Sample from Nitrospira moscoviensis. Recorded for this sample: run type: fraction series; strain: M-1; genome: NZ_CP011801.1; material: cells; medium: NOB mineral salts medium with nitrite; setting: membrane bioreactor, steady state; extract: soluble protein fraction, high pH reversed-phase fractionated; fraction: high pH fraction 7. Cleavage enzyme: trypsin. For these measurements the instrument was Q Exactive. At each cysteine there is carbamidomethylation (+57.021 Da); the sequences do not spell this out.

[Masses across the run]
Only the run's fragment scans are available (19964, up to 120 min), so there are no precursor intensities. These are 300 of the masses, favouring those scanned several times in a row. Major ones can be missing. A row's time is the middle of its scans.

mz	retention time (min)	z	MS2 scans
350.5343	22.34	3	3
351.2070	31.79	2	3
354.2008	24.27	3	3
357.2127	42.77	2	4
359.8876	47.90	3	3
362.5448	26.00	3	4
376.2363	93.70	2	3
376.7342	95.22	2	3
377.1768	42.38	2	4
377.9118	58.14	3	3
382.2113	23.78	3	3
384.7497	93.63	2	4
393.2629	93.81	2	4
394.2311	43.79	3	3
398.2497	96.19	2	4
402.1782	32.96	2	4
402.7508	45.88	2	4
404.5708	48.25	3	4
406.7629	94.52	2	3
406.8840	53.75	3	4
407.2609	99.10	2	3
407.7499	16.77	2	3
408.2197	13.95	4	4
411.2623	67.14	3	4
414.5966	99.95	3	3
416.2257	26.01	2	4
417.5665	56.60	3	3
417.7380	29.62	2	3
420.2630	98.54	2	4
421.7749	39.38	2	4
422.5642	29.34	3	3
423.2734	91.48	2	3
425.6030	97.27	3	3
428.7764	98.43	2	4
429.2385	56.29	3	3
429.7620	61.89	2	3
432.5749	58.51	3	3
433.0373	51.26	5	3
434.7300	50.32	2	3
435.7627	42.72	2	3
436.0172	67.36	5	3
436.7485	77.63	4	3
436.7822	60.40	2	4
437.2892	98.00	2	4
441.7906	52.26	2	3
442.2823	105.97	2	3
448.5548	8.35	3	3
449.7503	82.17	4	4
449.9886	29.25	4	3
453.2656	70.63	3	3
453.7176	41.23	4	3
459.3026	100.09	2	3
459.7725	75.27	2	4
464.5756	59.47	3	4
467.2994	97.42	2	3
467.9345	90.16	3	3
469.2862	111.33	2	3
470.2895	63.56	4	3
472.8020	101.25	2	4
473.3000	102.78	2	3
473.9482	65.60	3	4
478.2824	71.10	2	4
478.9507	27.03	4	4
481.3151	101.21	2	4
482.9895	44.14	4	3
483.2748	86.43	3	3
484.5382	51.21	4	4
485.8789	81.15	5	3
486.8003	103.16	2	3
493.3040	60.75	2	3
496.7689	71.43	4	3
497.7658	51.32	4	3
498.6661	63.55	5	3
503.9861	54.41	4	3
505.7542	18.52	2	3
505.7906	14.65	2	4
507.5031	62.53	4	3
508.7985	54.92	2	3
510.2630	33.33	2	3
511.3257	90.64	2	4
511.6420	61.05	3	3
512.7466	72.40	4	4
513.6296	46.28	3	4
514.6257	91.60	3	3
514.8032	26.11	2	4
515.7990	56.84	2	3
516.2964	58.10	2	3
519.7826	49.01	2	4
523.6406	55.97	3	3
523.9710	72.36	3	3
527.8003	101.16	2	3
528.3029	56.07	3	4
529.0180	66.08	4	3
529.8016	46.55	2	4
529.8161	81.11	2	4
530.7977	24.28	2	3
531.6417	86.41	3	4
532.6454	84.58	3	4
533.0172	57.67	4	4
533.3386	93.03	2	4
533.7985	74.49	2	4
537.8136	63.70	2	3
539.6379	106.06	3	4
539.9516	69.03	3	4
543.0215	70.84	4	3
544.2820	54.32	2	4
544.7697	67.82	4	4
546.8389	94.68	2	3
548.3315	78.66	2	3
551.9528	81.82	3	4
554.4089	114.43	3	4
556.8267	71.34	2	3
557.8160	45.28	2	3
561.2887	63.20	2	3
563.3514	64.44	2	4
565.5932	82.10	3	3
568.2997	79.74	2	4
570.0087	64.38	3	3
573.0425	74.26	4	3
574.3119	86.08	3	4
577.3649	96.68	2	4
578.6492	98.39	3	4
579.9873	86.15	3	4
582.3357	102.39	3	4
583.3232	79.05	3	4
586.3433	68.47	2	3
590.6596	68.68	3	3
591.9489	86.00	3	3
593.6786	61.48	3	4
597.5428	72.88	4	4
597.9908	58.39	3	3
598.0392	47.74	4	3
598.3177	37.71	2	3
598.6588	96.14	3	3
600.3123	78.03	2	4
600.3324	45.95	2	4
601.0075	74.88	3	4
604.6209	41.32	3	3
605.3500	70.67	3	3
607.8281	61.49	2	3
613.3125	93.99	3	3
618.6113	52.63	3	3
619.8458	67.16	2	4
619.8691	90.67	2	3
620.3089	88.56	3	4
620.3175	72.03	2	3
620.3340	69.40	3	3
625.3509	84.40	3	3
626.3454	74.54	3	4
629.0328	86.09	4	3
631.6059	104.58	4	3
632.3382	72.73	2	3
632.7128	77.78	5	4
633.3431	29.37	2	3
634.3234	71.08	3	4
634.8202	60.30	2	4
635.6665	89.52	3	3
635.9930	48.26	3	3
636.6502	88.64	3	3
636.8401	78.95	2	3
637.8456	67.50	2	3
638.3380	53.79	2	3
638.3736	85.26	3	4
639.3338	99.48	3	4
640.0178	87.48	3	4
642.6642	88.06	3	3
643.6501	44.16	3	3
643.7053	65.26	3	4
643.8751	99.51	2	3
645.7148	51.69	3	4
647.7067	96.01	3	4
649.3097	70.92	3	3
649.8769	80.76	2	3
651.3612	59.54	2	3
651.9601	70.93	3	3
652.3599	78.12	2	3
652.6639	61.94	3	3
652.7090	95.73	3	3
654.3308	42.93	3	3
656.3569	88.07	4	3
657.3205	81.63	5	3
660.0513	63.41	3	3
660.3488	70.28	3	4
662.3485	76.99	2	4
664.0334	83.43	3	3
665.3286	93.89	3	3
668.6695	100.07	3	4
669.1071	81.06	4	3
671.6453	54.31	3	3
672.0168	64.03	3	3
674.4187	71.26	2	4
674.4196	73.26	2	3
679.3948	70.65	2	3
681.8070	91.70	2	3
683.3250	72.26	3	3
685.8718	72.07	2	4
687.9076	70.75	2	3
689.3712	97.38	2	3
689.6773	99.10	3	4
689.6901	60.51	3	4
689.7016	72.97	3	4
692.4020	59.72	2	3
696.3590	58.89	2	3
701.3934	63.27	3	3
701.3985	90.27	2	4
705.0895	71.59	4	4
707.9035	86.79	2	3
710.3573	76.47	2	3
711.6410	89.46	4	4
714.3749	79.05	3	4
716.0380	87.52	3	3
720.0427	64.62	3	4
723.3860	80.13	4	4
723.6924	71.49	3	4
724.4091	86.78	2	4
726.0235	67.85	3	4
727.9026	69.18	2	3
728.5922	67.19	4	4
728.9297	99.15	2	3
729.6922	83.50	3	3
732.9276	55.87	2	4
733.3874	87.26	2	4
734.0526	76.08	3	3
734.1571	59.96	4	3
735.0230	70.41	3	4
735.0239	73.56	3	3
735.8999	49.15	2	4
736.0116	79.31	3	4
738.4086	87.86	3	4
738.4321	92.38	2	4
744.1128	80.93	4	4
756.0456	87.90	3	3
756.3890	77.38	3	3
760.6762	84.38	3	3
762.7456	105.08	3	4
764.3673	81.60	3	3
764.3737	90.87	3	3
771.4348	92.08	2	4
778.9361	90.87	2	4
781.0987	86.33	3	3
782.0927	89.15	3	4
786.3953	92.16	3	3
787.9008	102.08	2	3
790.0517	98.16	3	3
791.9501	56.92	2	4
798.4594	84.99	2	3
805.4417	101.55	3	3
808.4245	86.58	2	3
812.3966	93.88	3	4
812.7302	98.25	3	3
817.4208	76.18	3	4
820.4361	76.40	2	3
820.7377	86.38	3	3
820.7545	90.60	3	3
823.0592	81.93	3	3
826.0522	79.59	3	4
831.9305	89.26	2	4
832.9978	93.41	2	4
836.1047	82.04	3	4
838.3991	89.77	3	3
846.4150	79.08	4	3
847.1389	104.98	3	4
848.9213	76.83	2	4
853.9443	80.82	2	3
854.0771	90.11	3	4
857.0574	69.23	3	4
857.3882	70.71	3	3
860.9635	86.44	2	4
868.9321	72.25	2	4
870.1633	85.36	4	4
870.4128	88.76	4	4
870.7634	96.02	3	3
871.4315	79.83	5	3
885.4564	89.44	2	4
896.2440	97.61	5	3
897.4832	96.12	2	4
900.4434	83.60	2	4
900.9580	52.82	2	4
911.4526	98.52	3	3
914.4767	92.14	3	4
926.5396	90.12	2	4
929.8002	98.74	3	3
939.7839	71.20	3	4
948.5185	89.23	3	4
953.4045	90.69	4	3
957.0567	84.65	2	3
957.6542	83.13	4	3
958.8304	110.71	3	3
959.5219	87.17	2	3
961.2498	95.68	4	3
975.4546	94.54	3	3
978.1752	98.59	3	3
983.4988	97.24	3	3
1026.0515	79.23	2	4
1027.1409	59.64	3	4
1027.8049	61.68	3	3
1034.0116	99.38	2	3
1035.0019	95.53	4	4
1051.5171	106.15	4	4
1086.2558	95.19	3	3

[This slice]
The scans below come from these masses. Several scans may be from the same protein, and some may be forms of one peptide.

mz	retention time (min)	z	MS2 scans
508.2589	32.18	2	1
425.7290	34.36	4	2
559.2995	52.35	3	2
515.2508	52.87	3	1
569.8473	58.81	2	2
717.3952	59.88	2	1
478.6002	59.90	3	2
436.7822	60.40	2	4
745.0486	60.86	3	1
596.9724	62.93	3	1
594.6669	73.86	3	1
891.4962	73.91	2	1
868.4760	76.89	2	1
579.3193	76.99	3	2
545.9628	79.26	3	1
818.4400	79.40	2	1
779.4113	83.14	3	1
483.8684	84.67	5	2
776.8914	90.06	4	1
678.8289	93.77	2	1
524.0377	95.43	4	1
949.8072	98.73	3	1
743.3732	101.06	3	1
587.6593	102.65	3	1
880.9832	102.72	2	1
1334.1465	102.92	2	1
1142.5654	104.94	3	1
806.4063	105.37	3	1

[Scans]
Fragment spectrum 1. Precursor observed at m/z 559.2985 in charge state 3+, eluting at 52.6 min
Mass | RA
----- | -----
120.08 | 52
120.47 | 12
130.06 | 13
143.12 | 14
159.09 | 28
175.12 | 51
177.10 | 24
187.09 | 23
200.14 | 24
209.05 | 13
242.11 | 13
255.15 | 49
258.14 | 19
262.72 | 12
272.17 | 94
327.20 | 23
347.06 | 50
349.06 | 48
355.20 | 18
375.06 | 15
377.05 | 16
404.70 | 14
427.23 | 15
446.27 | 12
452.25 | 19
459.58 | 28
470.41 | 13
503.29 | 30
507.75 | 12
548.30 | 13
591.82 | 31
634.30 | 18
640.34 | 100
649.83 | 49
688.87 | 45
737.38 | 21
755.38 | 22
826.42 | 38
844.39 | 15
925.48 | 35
Peaks accounted for:
  159.09 imm. W
  175.12 y_1
  258.14 SGL internal
  272.17 a_2
  355.20 PSGL internal
  427.23 y_13³⁺
  446.27 y_4
  452.25 PPSGL internal
  459.58 y_14³⁺
  503.29 y_5
  548.30 y_11²⁺
  591.82 y_12²⁺
  640.34 y_6
  688.87 y_14²⁺
  755.38 y_7
  826.42 y_8
  925.48 y_9
Sequence: WIPPSGLVADHGTAVR, confident, 99%
Protein: Uncharacterized protein (NITMOv2_0503, A0A0K2G7W3)

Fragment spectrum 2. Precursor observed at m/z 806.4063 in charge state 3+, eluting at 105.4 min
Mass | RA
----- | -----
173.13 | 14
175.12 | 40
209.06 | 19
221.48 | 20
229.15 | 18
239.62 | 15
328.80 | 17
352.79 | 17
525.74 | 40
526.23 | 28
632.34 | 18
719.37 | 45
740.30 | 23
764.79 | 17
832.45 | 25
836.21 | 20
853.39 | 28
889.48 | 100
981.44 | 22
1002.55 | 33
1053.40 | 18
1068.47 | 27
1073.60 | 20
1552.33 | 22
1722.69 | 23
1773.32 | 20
Peaks accounted for:
  175.12 y_1
  525.74 b_9-H2O²⁺
  526.23 b_9-NH3²⁺
  632.34 y_5
  719.37 y_6
  740.30 b_6
  832.45 y_7
  853.39 b_7
  889.48 y_8
  981.44 b_8
  1002.55 y_9
  1068.47 b_9
  1073.60 y_10
Sequence: DLHDCVLQSLYAIGLSLEQSR, confident, 99%
Protein: histidine kinase (NITMOv2_0515, A0A0K2G7L0)

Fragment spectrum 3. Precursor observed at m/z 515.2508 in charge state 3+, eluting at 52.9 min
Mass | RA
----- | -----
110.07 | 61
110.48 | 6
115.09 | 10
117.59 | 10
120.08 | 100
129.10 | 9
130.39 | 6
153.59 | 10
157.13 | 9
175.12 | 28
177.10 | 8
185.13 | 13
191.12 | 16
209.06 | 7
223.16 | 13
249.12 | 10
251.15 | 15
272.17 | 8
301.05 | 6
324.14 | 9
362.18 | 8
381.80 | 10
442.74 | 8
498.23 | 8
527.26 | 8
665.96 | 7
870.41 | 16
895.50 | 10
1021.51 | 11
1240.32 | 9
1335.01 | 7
Peaks accounted for:
  110.07 imm. H
  120.08 imm. F
  175.12 y_1
  223.16 a_2
  251.15 b_2
  362.18 b_3-H2O
  498.23 y_4
  527.26 b_4
  870.41 y_7
Sequence: HLEFFPQFHGER, fairly confident, 90%
Protein: Precorrin-6Y C(5,15)-methyltransferase (Decarboxylating) (cobL, A0A0K2GAP8)

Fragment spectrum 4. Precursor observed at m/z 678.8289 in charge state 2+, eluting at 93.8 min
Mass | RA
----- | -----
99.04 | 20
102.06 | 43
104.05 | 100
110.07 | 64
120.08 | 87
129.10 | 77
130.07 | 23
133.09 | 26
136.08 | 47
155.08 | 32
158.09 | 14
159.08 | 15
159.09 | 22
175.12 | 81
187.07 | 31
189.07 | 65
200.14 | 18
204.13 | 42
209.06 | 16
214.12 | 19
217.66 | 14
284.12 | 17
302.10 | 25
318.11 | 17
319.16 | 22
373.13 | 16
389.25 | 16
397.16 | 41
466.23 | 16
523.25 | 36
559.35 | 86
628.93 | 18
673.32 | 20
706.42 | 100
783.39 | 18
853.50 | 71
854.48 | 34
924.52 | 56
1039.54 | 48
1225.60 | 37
Peaks accounted for:
  102.06 imm. E
  104.05 imm. M
  120.08 imm. F
  158.09 y_1-NH3
  159.08 GE-CO internal
  175.12 y_1
  187.07 GE internal
  189.07 b_2
  302.10 GED internal
  318.11 b_3
  373.13 GEDA internal
  389.25 y_3
  559.35 y_5
  706.42 y_6
  853.50 y_7
  924.52 y_8
  1039.54 y_9
  1225.60 y_11
Sequence: MGEDAFFGLLTR, confident, 99%
Protein: Putative tetR-family transcriptional regulator (NITMOv2_0445, A0A0K2G7C7)
Probable co-eluting peptide: VCHWLGVDPGEFLGFDGK, 3+, precursor 678.32. Ions: y_2 204.13, y_3 319.16, b_3 397.16, y_4 466.23, y_5 523.25

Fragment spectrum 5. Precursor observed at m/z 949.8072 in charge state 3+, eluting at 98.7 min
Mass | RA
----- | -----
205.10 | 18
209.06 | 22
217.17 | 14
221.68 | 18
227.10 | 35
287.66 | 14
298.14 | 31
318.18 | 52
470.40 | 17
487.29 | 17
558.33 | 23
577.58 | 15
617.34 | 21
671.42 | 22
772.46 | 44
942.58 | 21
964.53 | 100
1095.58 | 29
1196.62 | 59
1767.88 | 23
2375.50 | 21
Peaks accounted for:
  205.10 b_2
  227.10 PE internal
  298.14 PEA internal
  318.18 b_3
  617.34 b_5
  964.53 y_10
  1095.58 y_11
  1196.62 y_12
Sequence: GFLLWSVDYPEASSVTMPAVVASGHAR, tentative, 60%
Protein: precorrin-2 dehydrogenase (NITMOv2_1745, A0A0K2GB39), if the peptide is right

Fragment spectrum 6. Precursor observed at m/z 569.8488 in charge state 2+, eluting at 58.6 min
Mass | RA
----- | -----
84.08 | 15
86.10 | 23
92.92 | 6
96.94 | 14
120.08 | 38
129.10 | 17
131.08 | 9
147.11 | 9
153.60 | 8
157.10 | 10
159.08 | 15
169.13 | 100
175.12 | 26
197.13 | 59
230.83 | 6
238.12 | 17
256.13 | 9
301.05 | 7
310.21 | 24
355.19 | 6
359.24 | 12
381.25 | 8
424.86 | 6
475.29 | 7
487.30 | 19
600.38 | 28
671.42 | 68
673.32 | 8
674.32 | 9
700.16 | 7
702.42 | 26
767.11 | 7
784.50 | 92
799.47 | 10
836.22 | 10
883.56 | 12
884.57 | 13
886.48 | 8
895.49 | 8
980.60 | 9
Peaks accounted for:
  86.10 imm. L/I
  131.08 a_2
  159.08 b_2
  169.13 PV-CO internal
  175.12 y_1
  197.13 PV internal
  238.12 b_3-H2O
  256.13 b_3
  310.21 PVL internal
  355.19 b_4
  359.24 y_3
  381.25 PVLA internal
  487.30 y_4
  600.38 y_5
  671.42 y_6
  784.50 y_7
  883.56 y_8
  884.57 y_8 M+1
Sequence: ASPVLAIQALR, confident, 99%
Protein: Polymerase beta nucleotidyltransferase domain-containing protein (NITMOv2_2741, A0A0K2GDX1)

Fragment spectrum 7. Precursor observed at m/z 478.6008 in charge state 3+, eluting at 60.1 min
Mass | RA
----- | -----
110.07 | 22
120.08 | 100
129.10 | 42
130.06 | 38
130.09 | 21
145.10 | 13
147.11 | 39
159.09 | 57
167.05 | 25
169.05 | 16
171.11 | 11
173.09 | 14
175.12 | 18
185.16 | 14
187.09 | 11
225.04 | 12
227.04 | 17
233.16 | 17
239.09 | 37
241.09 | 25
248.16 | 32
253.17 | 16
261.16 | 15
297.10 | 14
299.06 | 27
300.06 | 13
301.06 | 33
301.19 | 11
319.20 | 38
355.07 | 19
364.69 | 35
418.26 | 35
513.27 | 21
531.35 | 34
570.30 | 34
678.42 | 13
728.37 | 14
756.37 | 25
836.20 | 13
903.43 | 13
Peaks accounted for:
  120.08 imm. F
  129.10 y_1-H2O
  130.09 y_1-NH3
  145.10 AT-CO internal
  147.11 y_1
  159.09 imm. W
  171.11 VA internal
  173.09 AT internal
  233.16 FL-CO internal
  248.16 y_2
  253.17 b_2-NH3
  261.16 FL internal
  301.19 y_3-H2O
  319.20 y_3
  418.26 y_4
  513.27 b_4
  531.35 y_5
  570.30 b_5
  678.42 y_6
  756.37 b_6
  903.43 b_7
Sequence: LRQDGWFLVATK, confident, 99%
Protein: Putative periplasmic or secreted lipoprotein (NITMOv2_4353, A0A0K2GIN3)

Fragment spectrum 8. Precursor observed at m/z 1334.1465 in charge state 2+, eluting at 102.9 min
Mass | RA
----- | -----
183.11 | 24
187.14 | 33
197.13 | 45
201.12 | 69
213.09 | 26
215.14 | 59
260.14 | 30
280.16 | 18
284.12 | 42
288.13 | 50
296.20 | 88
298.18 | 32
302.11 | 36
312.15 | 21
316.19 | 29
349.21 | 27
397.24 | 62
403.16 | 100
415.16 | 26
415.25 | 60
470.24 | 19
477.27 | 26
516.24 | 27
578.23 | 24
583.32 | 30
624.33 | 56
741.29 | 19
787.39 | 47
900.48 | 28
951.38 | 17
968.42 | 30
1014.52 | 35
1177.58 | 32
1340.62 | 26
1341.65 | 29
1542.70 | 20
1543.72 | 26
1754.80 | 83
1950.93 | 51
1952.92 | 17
Peaks accounted for: -
Sequence: unknown

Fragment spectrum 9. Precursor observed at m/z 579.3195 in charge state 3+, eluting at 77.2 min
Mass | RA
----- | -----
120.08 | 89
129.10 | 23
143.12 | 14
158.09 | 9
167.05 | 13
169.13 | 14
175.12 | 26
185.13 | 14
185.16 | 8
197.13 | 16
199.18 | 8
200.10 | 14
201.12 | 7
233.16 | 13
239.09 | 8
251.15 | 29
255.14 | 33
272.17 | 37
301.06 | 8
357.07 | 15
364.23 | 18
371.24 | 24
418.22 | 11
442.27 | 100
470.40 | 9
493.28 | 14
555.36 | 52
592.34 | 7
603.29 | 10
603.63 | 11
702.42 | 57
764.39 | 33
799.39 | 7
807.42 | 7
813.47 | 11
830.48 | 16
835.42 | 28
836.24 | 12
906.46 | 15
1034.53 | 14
Peaks accounted for:
  120.08 imm. F
  158.09 y_1-NH3
  169.13 VP-CO internal
  175.12 y_1
  185.13 IA internal
  197.13 VP internal
  200.10 AQ internal
  251.15 b_2
  255.14 y_2-NH3
  272.17 y_2
  364.23 b_3
  371.24 y_3
  418.22 b_8²⁺
  442.27 y_4
  493.28 b_4
  555.36 y_5
  592.34 b_5
  702.42 y_6
  764.39 b_7
  813.47 y_7-NH3
  830.48 y_7
  835.42 b_8
  906.46 b_9
  1034.53 b_10
Sequence: LHLEVGDAAQFIAVPR, confident, 99%
Protein: Putative Acriflavine resistance protein A (NITMOv2_2411, A0A0K2GCZ0)

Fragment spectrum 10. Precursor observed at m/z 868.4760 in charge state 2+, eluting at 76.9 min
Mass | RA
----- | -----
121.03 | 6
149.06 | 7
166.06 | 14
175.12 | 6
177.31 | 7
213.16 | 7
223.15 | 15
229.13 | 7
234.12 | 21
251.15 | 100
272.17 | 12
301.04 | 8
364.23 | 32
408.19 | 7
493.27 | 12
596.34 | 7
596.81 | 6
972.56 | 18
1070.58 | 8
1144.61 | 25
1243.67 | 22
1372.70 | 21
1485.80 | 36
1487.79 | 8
The same neutral mass as scan 9, in a different charge state and at about the same time. The peaks in common include scan 9's b_2, b_3, b_4, y_1 and y_2.
Peaks accounted for:
  175.12 y_1
  223.15 a_2
  251.15 b_2
  272.17 y_2
  364.23 b_3
  493.27 b_4
  972.56 y_9
  1144.61 y_11
  1243.67 y_12
  1372.70 y_13
  1485.80 y_14
Sequence: LHLEVGDAAQFIAVPR, fairly confident, 90%
Protein: Putative Acriflavine resistance protein A (NITMOv2_2411, A0A0K2GCZ0)

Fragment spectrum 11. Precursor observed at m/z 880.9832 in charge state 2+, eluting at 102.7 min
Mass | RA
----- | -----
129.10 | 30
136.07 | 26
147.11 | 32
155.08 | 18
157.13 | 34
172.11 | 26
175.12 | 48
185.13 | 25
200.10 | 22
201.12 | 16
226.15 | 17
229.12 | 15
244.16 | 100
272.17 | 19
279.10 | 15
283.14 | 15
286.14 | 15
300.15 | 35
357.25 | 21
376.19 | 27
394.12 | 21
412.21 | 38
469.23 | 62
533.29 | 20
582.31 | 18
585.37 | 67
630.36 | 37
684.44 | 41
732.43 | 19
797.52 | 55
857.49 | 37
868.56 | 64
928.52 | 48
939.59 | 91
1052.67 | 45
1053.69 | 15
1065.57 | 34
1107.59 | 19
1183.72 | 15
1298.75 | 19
Peaks accounted for:
  136.07 imm. Y
  157.13 a_2
  175.12 y_1
  185.13 b_2
  201.12 TV internal
  229.12 ID internal
  279.10 DY internal
  300.15 b_3
  394.12 DYD internal
  585.37 y_5
  684.44 y_6
  797.52 y_7
  868.56 y_8
  939.59 y_9
  1052.67 y_10
  1183.72 y_11
  1298.75 y_12
Sequence: AIDYDMLAAIVPLTVR, confident, 99%
Protein: Vitamin B12-dependent ribonucleotide reductase (nrdZ, A0A0K2GB93)

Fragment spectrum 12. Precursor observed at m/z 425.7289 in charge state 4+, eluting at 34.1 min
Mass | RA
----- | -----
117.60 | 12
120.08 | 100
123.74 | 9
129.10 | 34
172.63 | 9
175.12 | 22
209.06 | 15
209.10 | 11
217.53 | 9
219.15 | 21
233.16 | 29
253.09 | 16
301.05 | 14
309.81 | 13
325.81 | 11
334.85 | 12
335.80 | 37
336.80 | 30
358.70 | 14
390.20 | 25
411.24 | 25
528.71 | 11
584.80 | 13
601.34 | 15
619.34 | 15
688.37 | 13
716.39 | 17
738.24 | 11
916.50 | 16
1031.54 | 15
Peaks accounted for:
  120.08 imm. F
  175.12 y_1
  209.10 AH internal
  233.16 a_2
  253.09 HD internal
  358.70 y_6²⁺
  390.20 y_10³⁺
  411.24 y_3
  584.80 y_10²⁺
  619.34 y_5
  716.39 y_6
  916.50 y_8
  1031.54 y_9
Sequence: LFVTAHDISPAHHVR, confident, 99%
Protein: Vitamin B12-dependent ribonucleotide reductase (nrdZ, A0A0K2GB93)

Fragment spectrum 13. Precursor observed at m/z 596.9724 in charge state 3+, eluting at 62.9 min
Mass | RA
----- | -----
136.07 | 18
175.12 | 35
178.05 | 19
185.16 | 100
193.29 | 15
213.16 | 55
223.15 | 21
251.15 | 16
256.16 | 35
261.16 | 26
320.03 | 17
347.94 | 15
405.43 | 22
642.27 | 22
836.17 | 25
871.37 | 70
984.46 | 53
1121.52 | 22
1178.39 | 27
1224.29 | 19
Peaks accounted for:
  136.07 imm. Y
  175.12 y_1
  185.16 a_2
  213.16 b_2
  223.15 HI-CO internal
  251.15 HI internal
  256.16 LAA internal
  642.27 y_5
  871.37 y_7
  984.46 y_8
  1121.52 y_9
Sequence: VLAALAEHITQSYCGR, fairly confident, 90%
Protein: Uncharacterized protein (NITMOv2_0424, A0A0K2G7F0)

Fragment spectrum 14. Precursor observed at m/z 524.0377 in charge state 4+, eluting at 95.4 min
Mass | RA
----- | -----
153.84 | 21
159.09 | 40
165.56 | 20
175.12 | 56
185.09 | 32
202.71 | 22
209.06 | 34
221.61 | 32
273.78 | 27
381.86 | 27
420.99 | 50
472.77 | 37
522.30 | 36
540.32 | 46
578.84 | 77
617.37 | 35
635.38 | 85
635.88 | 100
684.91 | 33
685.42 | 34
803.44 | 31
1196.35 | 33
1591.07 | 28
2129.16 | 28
Peaks accounted for:
  175.12 y_1
  472.77 y_8²⁺
  522.30 y_9²⁺
  578.84 y_10²⁺
  635.38 y_11²⁺
  635.88 y_11²⁺ M+1
  684.91 y_12²⁺
  685.42 y_12²⁺ M+1
Sequence: ETDLEHVILVLNTIRGDR, fairly confident, 90%
Protein: precorrin-2 dehydrogenase (NITMOv2_1745, A0A0K2GB39)

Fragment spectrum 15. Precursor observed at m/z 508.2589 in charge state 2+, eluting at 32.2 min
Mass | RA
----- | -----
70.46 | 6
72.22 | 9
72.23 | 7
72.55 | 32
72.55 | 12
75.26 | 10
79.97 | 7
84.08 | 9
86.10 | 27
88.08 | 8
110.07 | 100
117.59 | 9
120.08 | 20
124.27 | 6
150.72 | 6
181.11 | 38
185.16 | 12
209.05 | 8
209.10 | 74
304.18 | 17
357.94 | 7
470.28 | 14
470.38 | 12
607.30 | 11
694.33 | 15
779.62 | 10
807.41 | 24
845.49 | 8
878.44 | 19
Peaks accounted for:
  86.10 imm. L/I
  110.07 imm. H
  120.08 imm. F
  181.11 a_2
  209.10 b_2
  304.18 b_3-H2O
  607.30 y_5
  694.33 y_6
  807.41 y_7
  878.44 y_8
Sequence: HALSPFMGR, confident, 99%
Protein: Polymerase beta nucleotidyltransferase domain-containing protein (NITMOv2_2741, A0A0K2GDX1)

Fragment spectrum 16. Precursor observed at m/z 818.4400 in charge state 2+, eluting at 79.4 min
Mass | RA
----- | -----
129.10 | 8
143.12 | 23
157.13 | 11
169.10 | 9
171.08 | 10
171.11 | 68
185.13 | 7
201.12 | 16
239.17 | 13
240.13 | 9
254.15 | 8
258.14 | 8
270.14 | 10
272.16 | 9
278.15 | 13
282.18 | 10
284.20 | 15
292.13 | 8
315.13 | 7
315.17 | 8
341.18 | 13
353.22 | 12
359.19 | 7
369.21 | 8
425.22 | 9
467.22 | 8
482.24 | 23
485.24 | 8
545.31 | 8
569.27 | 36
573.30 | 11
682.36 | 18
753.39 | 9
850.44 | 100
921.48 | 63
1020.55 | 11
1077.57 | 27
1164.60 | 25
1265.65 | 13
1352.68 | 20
Peaks accounted for:
  129.10 y_1-H2O
  143.12 a_2
  157.13 AI-CO internal
  169.10 AP internal
  171.11 b_2
  185.13 AI internal
  201.12 IS internal
  240.13 APA internal
  254.15 AIS-H2O internal
  258.14 LSG internal
  272.16 AIS internal
  278.15 y_2
  282.18 PAL internal
  284.20 b_3
  292.13 SGF internal
  315.17 SGVA internal
  353.22 b_4-H2O
  369.21 PALS internal
  425.22 y_3
  482.24 y_4
  569.27 y_5
  573.30 PALSGF internal
  682.36 y_6
  753.39 y_7
  850.44 y_8
  921.48 y_9
  1020.55 y_10
  1077.57 y_11
  1164.60 y_12
  1265.65 y_13
  1352.68 y_14
Sequence: VAISTSGVAPALSGFMK, confident, 99%
Protein: precorrin-2 dehydrogenase (NITMOv2_1745, A0A0K2GB39)

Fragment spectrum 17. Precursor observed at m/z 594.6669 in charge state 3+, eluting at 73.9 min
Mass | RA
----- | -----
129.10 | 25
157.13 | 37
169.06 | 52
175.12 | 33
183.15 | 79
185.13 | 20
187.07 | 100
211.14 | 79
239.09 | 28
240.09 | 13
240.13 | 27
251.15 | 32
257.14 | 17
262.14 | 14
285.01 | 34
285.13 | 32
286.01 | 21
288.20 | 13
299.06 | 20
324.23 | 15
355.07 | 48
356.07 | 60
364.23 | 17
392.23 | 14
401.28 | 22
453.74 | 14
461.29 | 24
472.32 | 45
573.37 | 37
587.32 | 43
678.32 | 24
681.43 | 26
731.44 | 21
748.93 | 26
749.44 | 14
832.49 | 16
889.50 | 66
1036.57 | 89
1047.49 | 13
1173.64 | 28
Peaks accounted for:
  157.13 AI-CO internal
  169.06 b_2-H2O
  175.12 y_1
  183.15 PL-CO internal
  185.13 AI internal
  187.07 b_2
  211.14 PL internal
  251.15 IH internal
  257.14 HF-CO internal
  285.13 HF internal
  288.20 y_2
  324.23 PLI internal
  364.23 LIH internal
  401.28 y_3
  461.29 PLIH internal
  472.32 y_4
  573.37 y_5
  587.32 y_11²⁺
  731.44 y_7
  748.93 y_14²⁺
  832.49 y_8
  889.50 y_9
  1036.57 y_10
  1173.64 y_11
Sequence: EGVPLIHFGTGTTAILR, confident, 99%
Protein: Uroporphyrinogen decarboxylase (hemE, A0A0K2G989)

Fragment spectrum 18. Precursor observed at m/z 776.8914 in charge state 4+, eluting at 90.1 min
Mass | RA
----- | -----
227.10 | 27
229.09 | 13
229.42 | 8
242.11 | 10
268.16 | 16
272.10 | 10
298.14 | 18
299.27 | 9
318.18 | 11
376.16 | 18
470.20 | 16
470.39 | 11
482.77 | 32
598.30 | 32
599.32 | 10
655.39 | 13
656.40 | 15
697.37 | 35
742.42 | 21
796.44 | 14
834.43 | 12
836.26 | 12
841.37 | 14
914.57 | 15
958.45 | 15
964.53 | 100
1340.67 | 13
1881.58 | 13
Peaks accounted for:
  227.10 PE internal
  268.16 PAV internal
  298.14 b_3-NH3
  318.18 GFL internal
  482.77 y_10²⁺
  598.30 y_6
  697.37 y_7
  796.44 y_8
  964.53 y_10
Sequence: EKGFLLWSVDYPEASSVTMPAVVASGHAR, tentative, 60%
Protein: precorrin-2 dehydrogenase (NITMOv2_1745, A0A0K2GB39), if the peptide is right

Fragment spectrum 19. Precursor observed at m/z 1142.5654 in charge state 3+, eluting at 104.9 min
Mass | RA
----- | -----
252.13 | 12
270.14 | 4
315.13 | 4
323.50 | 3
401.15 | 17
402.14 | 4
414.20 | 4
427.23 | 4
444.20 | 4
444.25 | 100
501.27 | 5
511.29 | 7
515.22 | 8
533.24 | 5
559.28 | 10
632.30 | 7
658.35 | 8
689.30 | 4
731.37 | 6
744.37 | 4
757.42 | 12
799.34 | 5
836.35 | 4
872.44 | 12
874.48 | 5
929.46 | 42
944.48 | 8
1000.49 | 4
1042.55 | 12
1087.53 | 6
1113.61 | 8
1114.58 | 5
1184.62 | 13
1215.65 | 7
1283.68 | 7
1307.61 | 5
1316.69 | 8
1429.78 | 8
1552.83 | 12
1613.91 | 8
Peaks accounted for:
  252.13 PAT-H2O internal
  270.14 PAT internal
  315.13 b_3
  414.20 NVEA internal
  427.23 y_4-NH3
  444.20 b_4-H2O
  444.25 y_4
  515.22 b_5-H2O
  533.24 b_5
  559.28 y_5
  632.30 b_6
  658.35 y_6
  731.37 b_7
  757.42 y_7
  872.44 y_8
  929.46 y_9
  944.48 b_9
  1042.55 y_10
  1113.61 y_11
  1184.62 y_12
  1283.68 y_13
  1307.61 b_12
  1552.83 y_16
Sequence: EGQFAVVNVEAYPGM[Oxidation]DFPATVAAIGDVVDPATR at M+3, fairly confident, 85%; else EGQFAVVNVEAYP[Oxidation]GMDFPATVAAIGDVVDPATR at M+3, doubtful, 5%
Protein: Putative Acriflavine resistance protein A (NITMOv2_2411, A0A0K2GCZ0)

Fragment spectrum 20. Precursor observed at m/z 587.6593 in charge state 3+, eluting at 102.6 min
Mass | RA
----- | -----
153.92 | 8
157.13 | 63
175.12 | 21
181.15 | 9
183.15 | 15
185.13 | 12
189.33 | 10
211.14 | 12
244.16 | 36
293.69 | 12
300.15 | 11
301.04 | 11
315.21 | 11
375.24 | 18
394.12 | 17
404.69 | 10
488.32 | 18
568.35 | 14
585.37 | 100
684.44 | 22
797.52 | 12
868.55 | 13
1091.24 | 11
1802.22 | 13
The same neutral mass as scan 11, in a different charge state and at about the same time. Recurring here: scan 11's b_2, b_3, y_1, y_5, y_6, y_7 and y_8.
Peaks accounted for:
  157.13 a_2
  175.12 y_1
  183.15 PL-CO internal
  185.13 b_2
  211.14 PL internal
  300.15 b_3
  375.24 y_3
  394.12 DYD internal
  488.32 y_4
  568.35 y_5-NH3
  585.37 y_5
  684.44 y_6
  797.52 y_7
  868.55 y_8
Sequence: AIDYDMLAAIVPLTVR, confident, 99%
Protein: Vitamin B12-dependent ribonucleotide reductase (nrdZ, A0A0K2GB93)

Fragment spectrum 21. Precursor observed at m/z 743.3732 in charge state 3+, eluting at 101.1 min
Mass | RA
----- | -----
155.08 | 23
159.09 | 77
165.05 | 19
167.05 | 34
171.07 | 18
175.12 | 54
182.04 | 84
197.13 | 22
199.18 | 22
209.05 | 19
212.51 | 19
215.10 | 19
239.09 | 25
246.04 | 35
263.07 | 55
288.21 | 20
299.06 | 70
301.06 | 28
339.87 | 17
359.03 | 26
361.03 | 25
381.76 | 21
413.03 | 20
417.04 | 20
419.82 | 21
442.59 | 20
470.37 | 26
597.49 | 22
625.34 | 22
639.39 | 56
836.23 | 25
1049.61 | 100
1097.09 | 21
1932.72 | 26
Peaks accounted for:
  159.09 imm. W
  175.12 y_1
  263.07 b_2
  288.21 y_2
  639.39 y_5
  1049.61 y_9
Sequence: DM[Oxidation]LDAAGVGFWPVVDHLTLR, fairly confident, 90%
Protein: 2-oxoadipate dioxygenase/decarboxylase (NITMOv2_4410, A0A0K2GIL1)

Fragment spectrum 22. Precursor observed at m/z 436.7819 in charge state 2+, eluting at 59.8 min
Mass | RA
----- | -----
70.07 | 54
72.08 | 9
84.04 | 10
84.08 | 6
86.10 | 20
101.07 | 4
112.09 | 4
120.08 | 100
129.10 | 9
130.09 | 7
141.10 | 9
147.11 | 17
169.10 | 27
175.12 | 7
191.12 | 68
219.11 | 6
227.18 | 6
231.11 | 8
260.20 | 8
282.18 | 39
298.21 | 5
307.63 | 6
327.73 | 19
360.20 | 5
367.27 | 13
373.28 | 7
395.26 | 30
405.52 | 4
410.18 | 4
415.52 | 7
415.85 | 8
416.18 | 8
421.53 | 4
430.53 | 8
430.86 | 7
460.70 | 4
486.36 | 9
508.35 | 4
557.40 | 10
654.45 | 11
Peaks accounted for:
  70.07 imm. P
  84.08 imm. K-NH3
  86.10 imm. L/I
  120.08 imm. F
  129.10 y_1-H2O
  130.09 y_1-NH3
  141.10 PA-CO internal
  147.11 y_1
  169.10 PA internal
  191.12 a_2
  219.11 b_2
  227.18 IL internal
  260.20 y_2
  282.18 PAI internal
  298.21 AIL internal
  327.73 y_6²⁺
  373.28 y_3
  395.26 PAIL internal
  486.36 y_4
  508.35 PAILI internal
  557.40 y_5
  654.45 y_6
Sequence: AFPAILIK, confident, 99%
Protein: Putative Fimbriae Z protein (NITMOv2_3919, A0A0K2GHG9)

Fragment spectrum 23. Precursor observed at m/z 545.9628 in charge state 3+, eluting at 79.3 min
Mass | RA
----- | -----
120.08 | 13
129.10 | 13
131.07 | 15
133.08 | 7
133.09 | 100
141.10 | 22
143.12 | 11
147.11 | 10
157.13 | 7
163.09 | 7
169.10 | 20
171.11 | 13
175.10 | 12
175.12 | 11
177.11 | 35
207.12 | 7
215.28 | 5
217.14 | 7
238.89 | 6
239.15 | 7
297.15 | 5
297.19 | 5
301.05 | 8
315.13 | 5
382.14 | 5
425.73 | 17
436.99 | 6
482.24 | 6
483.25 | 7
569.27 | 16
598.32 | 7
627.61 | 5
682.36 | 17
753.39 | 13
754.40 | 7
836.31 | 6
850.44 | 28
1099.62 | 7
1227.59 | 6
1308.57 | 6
Same neutral mass as scan 16, at another charge and at about the same time. The peaks in common include that scan's b_2, y_4, y_5, y_6, y_7 and y_8.
Peaks accounted for:
  120.08 imm. F
  129.10 y_1-H2O
  131.07 y_2-NH3²⁺
  143.12 a_2
  147.11 y_1
  171.11 b_2
  425.73 y_8²⁺
  482.24 y_4
  569.27 y_5
  598.32 b_7-H2O
  682.36 y_6
  753.39 y_7
  850.44 y_8
Sequence: VAISTSGVAPALSGFMK, fairly confident, 90%
Protein: precorrin-2 dehydrogenase (NITMOv2_1745, A0A0K2GB39)

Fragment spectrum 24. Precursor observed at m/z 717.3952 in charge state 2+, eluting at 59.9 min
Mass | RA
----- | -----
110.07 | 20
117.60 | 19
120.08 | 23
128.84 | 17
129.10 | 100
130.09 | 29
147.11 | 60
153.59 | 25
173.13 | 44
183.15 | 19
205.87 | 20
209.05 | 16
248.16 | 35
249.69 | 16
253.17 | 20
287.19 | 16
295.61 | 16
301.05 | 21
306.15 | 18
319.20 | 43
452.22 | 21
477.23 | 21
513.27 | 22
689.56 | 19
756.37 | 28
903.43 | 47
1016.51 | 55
The same neutral mass as scan 7, at another charge and at about the same time. Recurring here: that scan's b_4, b_6, b_7, y_1, y_2 and y_3.
Peaks accounted for:
  120.08 imm. F
  129.10 y_1-H2O
  130.09 y_1-NH3
  147.11 y_1
  248.16 y_2
  253.17 b_2-NH3
  319.20 y_3
  452.22 b_7²⁺
  513.27 b_4
  756.37 b_6
  903.43 b_7
  1016.51 b_8
Sequence: LRQDGWFLVATK, confident, 99%
Protein: Putative periplasmic or secreted lipoprotein (NITMOv2_4353, A0A0K2GIN3)

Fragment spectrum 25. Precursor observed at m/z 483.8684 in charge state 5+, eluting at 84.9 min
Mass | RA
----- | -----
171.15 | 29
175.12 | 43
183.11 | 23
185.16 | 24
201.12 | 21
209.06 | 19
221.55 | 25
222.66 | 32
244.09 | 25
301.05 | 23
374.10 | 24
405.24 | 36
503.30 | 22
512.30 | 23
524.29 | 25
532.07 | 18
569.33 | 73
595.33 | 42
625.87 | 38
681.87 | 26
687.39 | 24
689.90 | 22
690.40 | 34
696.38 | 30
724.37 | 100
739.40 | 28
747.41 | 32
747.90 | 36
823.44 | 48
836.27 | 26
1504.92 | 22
Peaks accounted for:
  175.12 y_1
  222.66 y_3²⁺
  244.09 DQ internal
  405.24 y_6²⁺
  503.30 y_8-H2O²⁺
  512.30 y_8²⁺
  524.29 b_6
  569.33 y_9²⁺
  595.33 b_7
  625.87 y_10²⁺
  689.90 y_11²⁺
  690.40 y_11²⁺ M+1
  696.38 y_5
  724.37 b_8
  747.41 y_12²⁺
  823.44 b_9
Sequence: AARPAGAEVVDQLNTLIHDIRR, confident, 99%
Protein: histidine kinase (NITMOv2_0515, A0A0K2G7L0)

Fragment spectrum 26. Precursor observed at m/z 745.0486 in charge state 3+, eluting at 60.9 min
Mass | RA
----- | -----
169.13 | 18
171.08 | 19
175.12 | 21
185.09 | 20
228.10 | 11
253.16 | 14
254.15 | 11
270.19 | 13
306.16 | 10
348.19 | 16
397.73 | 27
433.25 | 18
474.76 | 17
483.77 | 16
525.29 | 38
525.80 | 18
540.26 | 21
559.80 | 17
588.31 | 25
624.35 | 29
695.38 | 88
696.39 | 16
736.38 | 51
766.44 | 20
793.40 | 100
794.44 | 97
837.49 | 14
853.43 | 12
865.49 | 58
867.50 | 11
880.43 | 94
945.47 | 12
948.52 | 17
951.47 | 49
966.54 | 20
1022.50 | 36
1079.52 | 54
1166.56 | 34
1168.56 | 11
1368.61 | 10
Peaks accounted for:
  175.12 y_1
  253.16 b_2-NH3
  254.15 GPV internal
  270.19 b_2
  306.16 y_2
  348.19 b_7²⁺
  397.73 b_8²⁺
  433.25 b_9²⁺
  474.76 b_10-H2O²⁺
  483.77 b_10²⁺
  525.29 b_11-H2O²⁺
  540.26 y_4
  624.35 b_6
  695.38 b_7
  736.38 y_6
  793.40 y_7
  794.44 b_8
  865.49 b_9
  880.43 y_8
  948.52 b_10-H2O
  951.47 y_9
  966.54 b_10
  1022.50 y_10
  1079.52 y_11
  1166.56 y_12
Sequence: LRPAADAVATTSGAASGPVSFMR, confident, 99%
Protein: Vitamin B12-dependent ribonucleotide reductase (nrdZ, A0A0K2GB93)

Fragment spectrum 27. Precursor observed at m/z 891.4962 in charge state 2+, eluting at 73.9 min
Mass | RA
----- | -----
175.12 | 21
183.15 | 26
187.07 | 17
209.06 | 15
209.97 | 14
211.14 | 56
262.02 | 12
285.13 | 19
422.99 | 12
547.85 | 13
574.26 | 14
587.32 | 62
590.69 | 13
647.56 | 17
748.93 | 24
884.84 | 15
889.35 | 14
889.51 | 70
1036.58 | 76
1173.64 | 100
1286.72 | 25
Same neutral mass as scan 17, in a different charge state and at about the same time. Recurring here: scan 17's b_2, y_1, y_9, y_10, y_11, y_11²⁺ and y_14²⁺.
Peaks accounted for:
  175.12 y_1
  183.15 PL-CO internal
  187.07 b_2
  211.14 PL internal
  285.13 HF internal
  587.32 y_11²⁺
  748.93 y_14²⁺
  889.51 y_9
  1036.58 y_10
  1173.64 y_11
  1286.72 y_12
Sequence: EGVPLIHFGTGTTAILR, fairly confident, 90%
Protein: Uroporphyrinogen decarboxylase (hemE, A0A0K2G989)

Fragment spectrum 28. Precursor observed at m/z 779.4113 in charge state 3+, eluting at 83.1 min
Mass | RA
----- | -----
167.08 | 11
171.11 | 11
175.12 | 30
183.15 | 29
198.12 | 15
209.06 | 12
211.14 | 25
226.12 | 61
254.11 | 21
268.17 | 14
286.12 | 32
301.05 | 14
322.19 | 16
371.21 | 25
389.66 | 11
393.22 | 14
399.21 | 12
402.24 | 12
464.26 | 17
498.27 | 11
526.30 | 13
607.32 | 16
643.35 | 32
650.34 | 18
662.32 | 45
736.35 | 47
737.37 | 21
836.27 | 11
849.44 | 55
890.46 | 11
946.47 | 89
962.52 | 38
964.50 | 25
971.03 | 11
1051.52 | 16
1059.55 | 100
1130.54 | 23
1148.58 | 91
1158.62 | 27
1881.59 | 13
Peaks accounted for:
  171.11 b_2
  175.12 y_1
  393.22 y_3
  464.26 y_4
  607.32 b_6
  650.34 y_5
  736.35 b_7
  849.44 b_8
  962.52 b_9
  964.50 y_8
  1051.52 y_9
  1148.58 y_10
Sequence: LGAEHVEILPQPSSVQWAFAR at M+1, confident, 99%
Protein: Precorrin-6Y C(5,15)-methyltransferase (Decarboxylating) (cobL, A0A0K2GAP8)

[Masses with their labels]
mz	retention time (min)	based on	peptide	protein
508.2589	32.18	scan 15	HALSPFMGR	Polymerase beta nucleotidyltransferase domain-containing protein (A0A0K2GDX1)
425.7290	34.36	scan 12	LFVTAHDISPAHHVR	nrdZ
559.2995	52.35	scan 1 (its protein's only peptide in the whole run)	WIPPSGLVADHGTAVR	Uncharacterized protein (A0A0K2G7W3) (rests on one peptide)
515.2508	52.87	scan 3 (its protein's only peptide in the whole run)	HLEFFPQFHGER	cobL (rests on one peptide)
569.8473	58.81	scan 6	ASPVLAIQALR	Polymerase beta nucleotidyltransferase domain-containing protein (A0A0K2GDX1)
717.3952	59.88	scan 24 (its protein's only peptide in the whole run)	LRQDGWFLVATK	Putative periplasmic or secreted lipoprotein (A0A0K2GIN3) (rests on one peptide)
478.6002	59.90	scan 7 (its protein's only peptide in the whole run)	LRQDGWFLVATK	Putative periplasmic or secreted lipoprotein (A0A0K2GIN3) (rests on one peptide)
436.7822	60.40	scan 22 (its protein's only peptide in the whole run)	AFPAILIK	Putative Fimbriae Z protein (A0A0K2GHG9) (rests on one peptide)
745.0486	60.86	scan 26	LRPAADAVATTSGAASGPVSFMR	nrdZ
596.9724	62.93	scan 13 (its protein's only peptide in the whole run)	VLAALAEHITQSYCGR	Uncharacterized protein (A0A0K2G7F0) (rests on one peptide)
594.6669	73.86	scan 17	EGVPLIHFGTGTTAILR	hemE
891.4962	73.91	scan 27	EGVPLIHFGTGTTAILR	hemE
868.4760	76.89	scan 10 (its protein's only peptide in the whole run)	LHLEVGDAAQFIAVPR	Putative Acriflavine resistance protein A (A0A0K2GCZ0) (rests on one peptide)
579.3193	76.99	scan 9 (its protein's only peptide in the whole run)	LHLEVGDAAQFIAVPR	Putative Acriflavine resistance protein A (A0A0K2GCZ0) (rests on one peptide)
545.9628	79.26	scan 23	VAISTSGVAPALSGFMK	precorrin-2 dehydrogenase (A0A0K2GB39)
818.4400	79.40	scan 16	VAISTSGVAPALSGFMK	precorrin-2 dehydrogenase (A0A0K2GB39)
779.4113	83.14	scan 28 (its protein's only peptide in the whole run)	LGAEHVEILPQPSSVQWAFAR at M+1	cobL (rests on one peptide)
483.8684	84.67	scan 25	AARPAGAEVVDQLNTLIHDIRR	histidine kinase (A0A0K2G7L0)
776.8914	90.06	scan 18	EKGFLLWSVDYPEASSVTMPAVVASGHAR (uncertain)	precorrin-2 dehydrogenase (A0A0K2GB39), if the peptide is right
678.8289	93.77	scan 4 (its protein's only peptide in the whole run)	MGEDAFFGLLTR	Putative tetR-family transcriptional regulator (A0A0K2G7C7) (rests on one peptide)
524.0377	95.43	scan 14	ETDLEHVILVLNTIRGDR	precorrin-2 dehydrogenase (A0A0K2GB39)
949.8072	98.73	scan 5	GFLLWSVDYPEASSVTMPAVVASGHAR (uncertain)	precorrin-2 dehydrogenase (A0A0K2GB39), if the peptide is right
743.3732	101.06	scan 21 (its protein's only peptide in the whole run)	DM[Oxidation]LDAAGVGFWPVVDHLTLR	2-oxoadipate dioxygenase/decarboxylase (A0A0K2GIL1) (rests on one peptide)
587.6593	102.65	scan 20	AIDYDMLAAIVPLTVR	nrdZ
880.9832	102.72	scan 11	AIDYDMLAAIVPLTVR	nrdZ
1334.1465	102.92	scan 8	unlabelled	-
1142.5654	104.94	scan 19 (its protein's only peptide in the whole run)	EGQFAVVNVEAYPGM[Oxidation]DFPATVAAIGDVVDPATR at M+3 (site uncertain)	Putative Acriflavine resistance protein A (A0A0K2GCZ0) (rests on one peptide)
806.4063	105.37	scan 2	DLHDCVLQSLYAIGLSLEQSR	histidine kinase (A0A0K2G7L0)

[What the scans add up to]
- Scans 2 and 25: 2 peptides of histidine kinase (NITMOv2_0515, A0A0K2G7L0). These scans cover residues 77-97 and 107-128 of its 275 residues.
- Scans 3 and 28: 2 peptides of Precorrin-6Y C(5,15)-methyltransferase (Decarboxylating) (cobL, A0A0K2GAP8). These scans cover residues 40-51 and 95-115 of its 418 residues.
- Scans 6 and 15: 2 peptides of Polymerase beta nucleotidyltransferase domain-containing protein (NITMOv2_2741, A0A0K2GDX1). These scans cover residues 13-21 and 80-90 of its 138 residues.
- Scans 9, 10 and 19: 2 peptides of Putative Acriflavine resistance protein A (NITMOv2_2411, A0A0K2GCZ0). These scans cover residues 258-290 and 313-328 of its 392 residues.
- Scans 11, 12, 20 and 26: 3 peptides of Vitamin B12-dependent ribonucleotide reductase (nrdZ, A0A0K2GB93). These scans cover residues 130-152, 305-320 and 499-513 of its 577 residues.
- Scans 14, 16 and 23: 2 peptides of precorrin-2 dehydrogenase (NITMOv2_1745, A0A0K2GB39). These scans cover residues 70-87 and 128-144 of its 217 residues. Scans 5 and 18 may belong here too.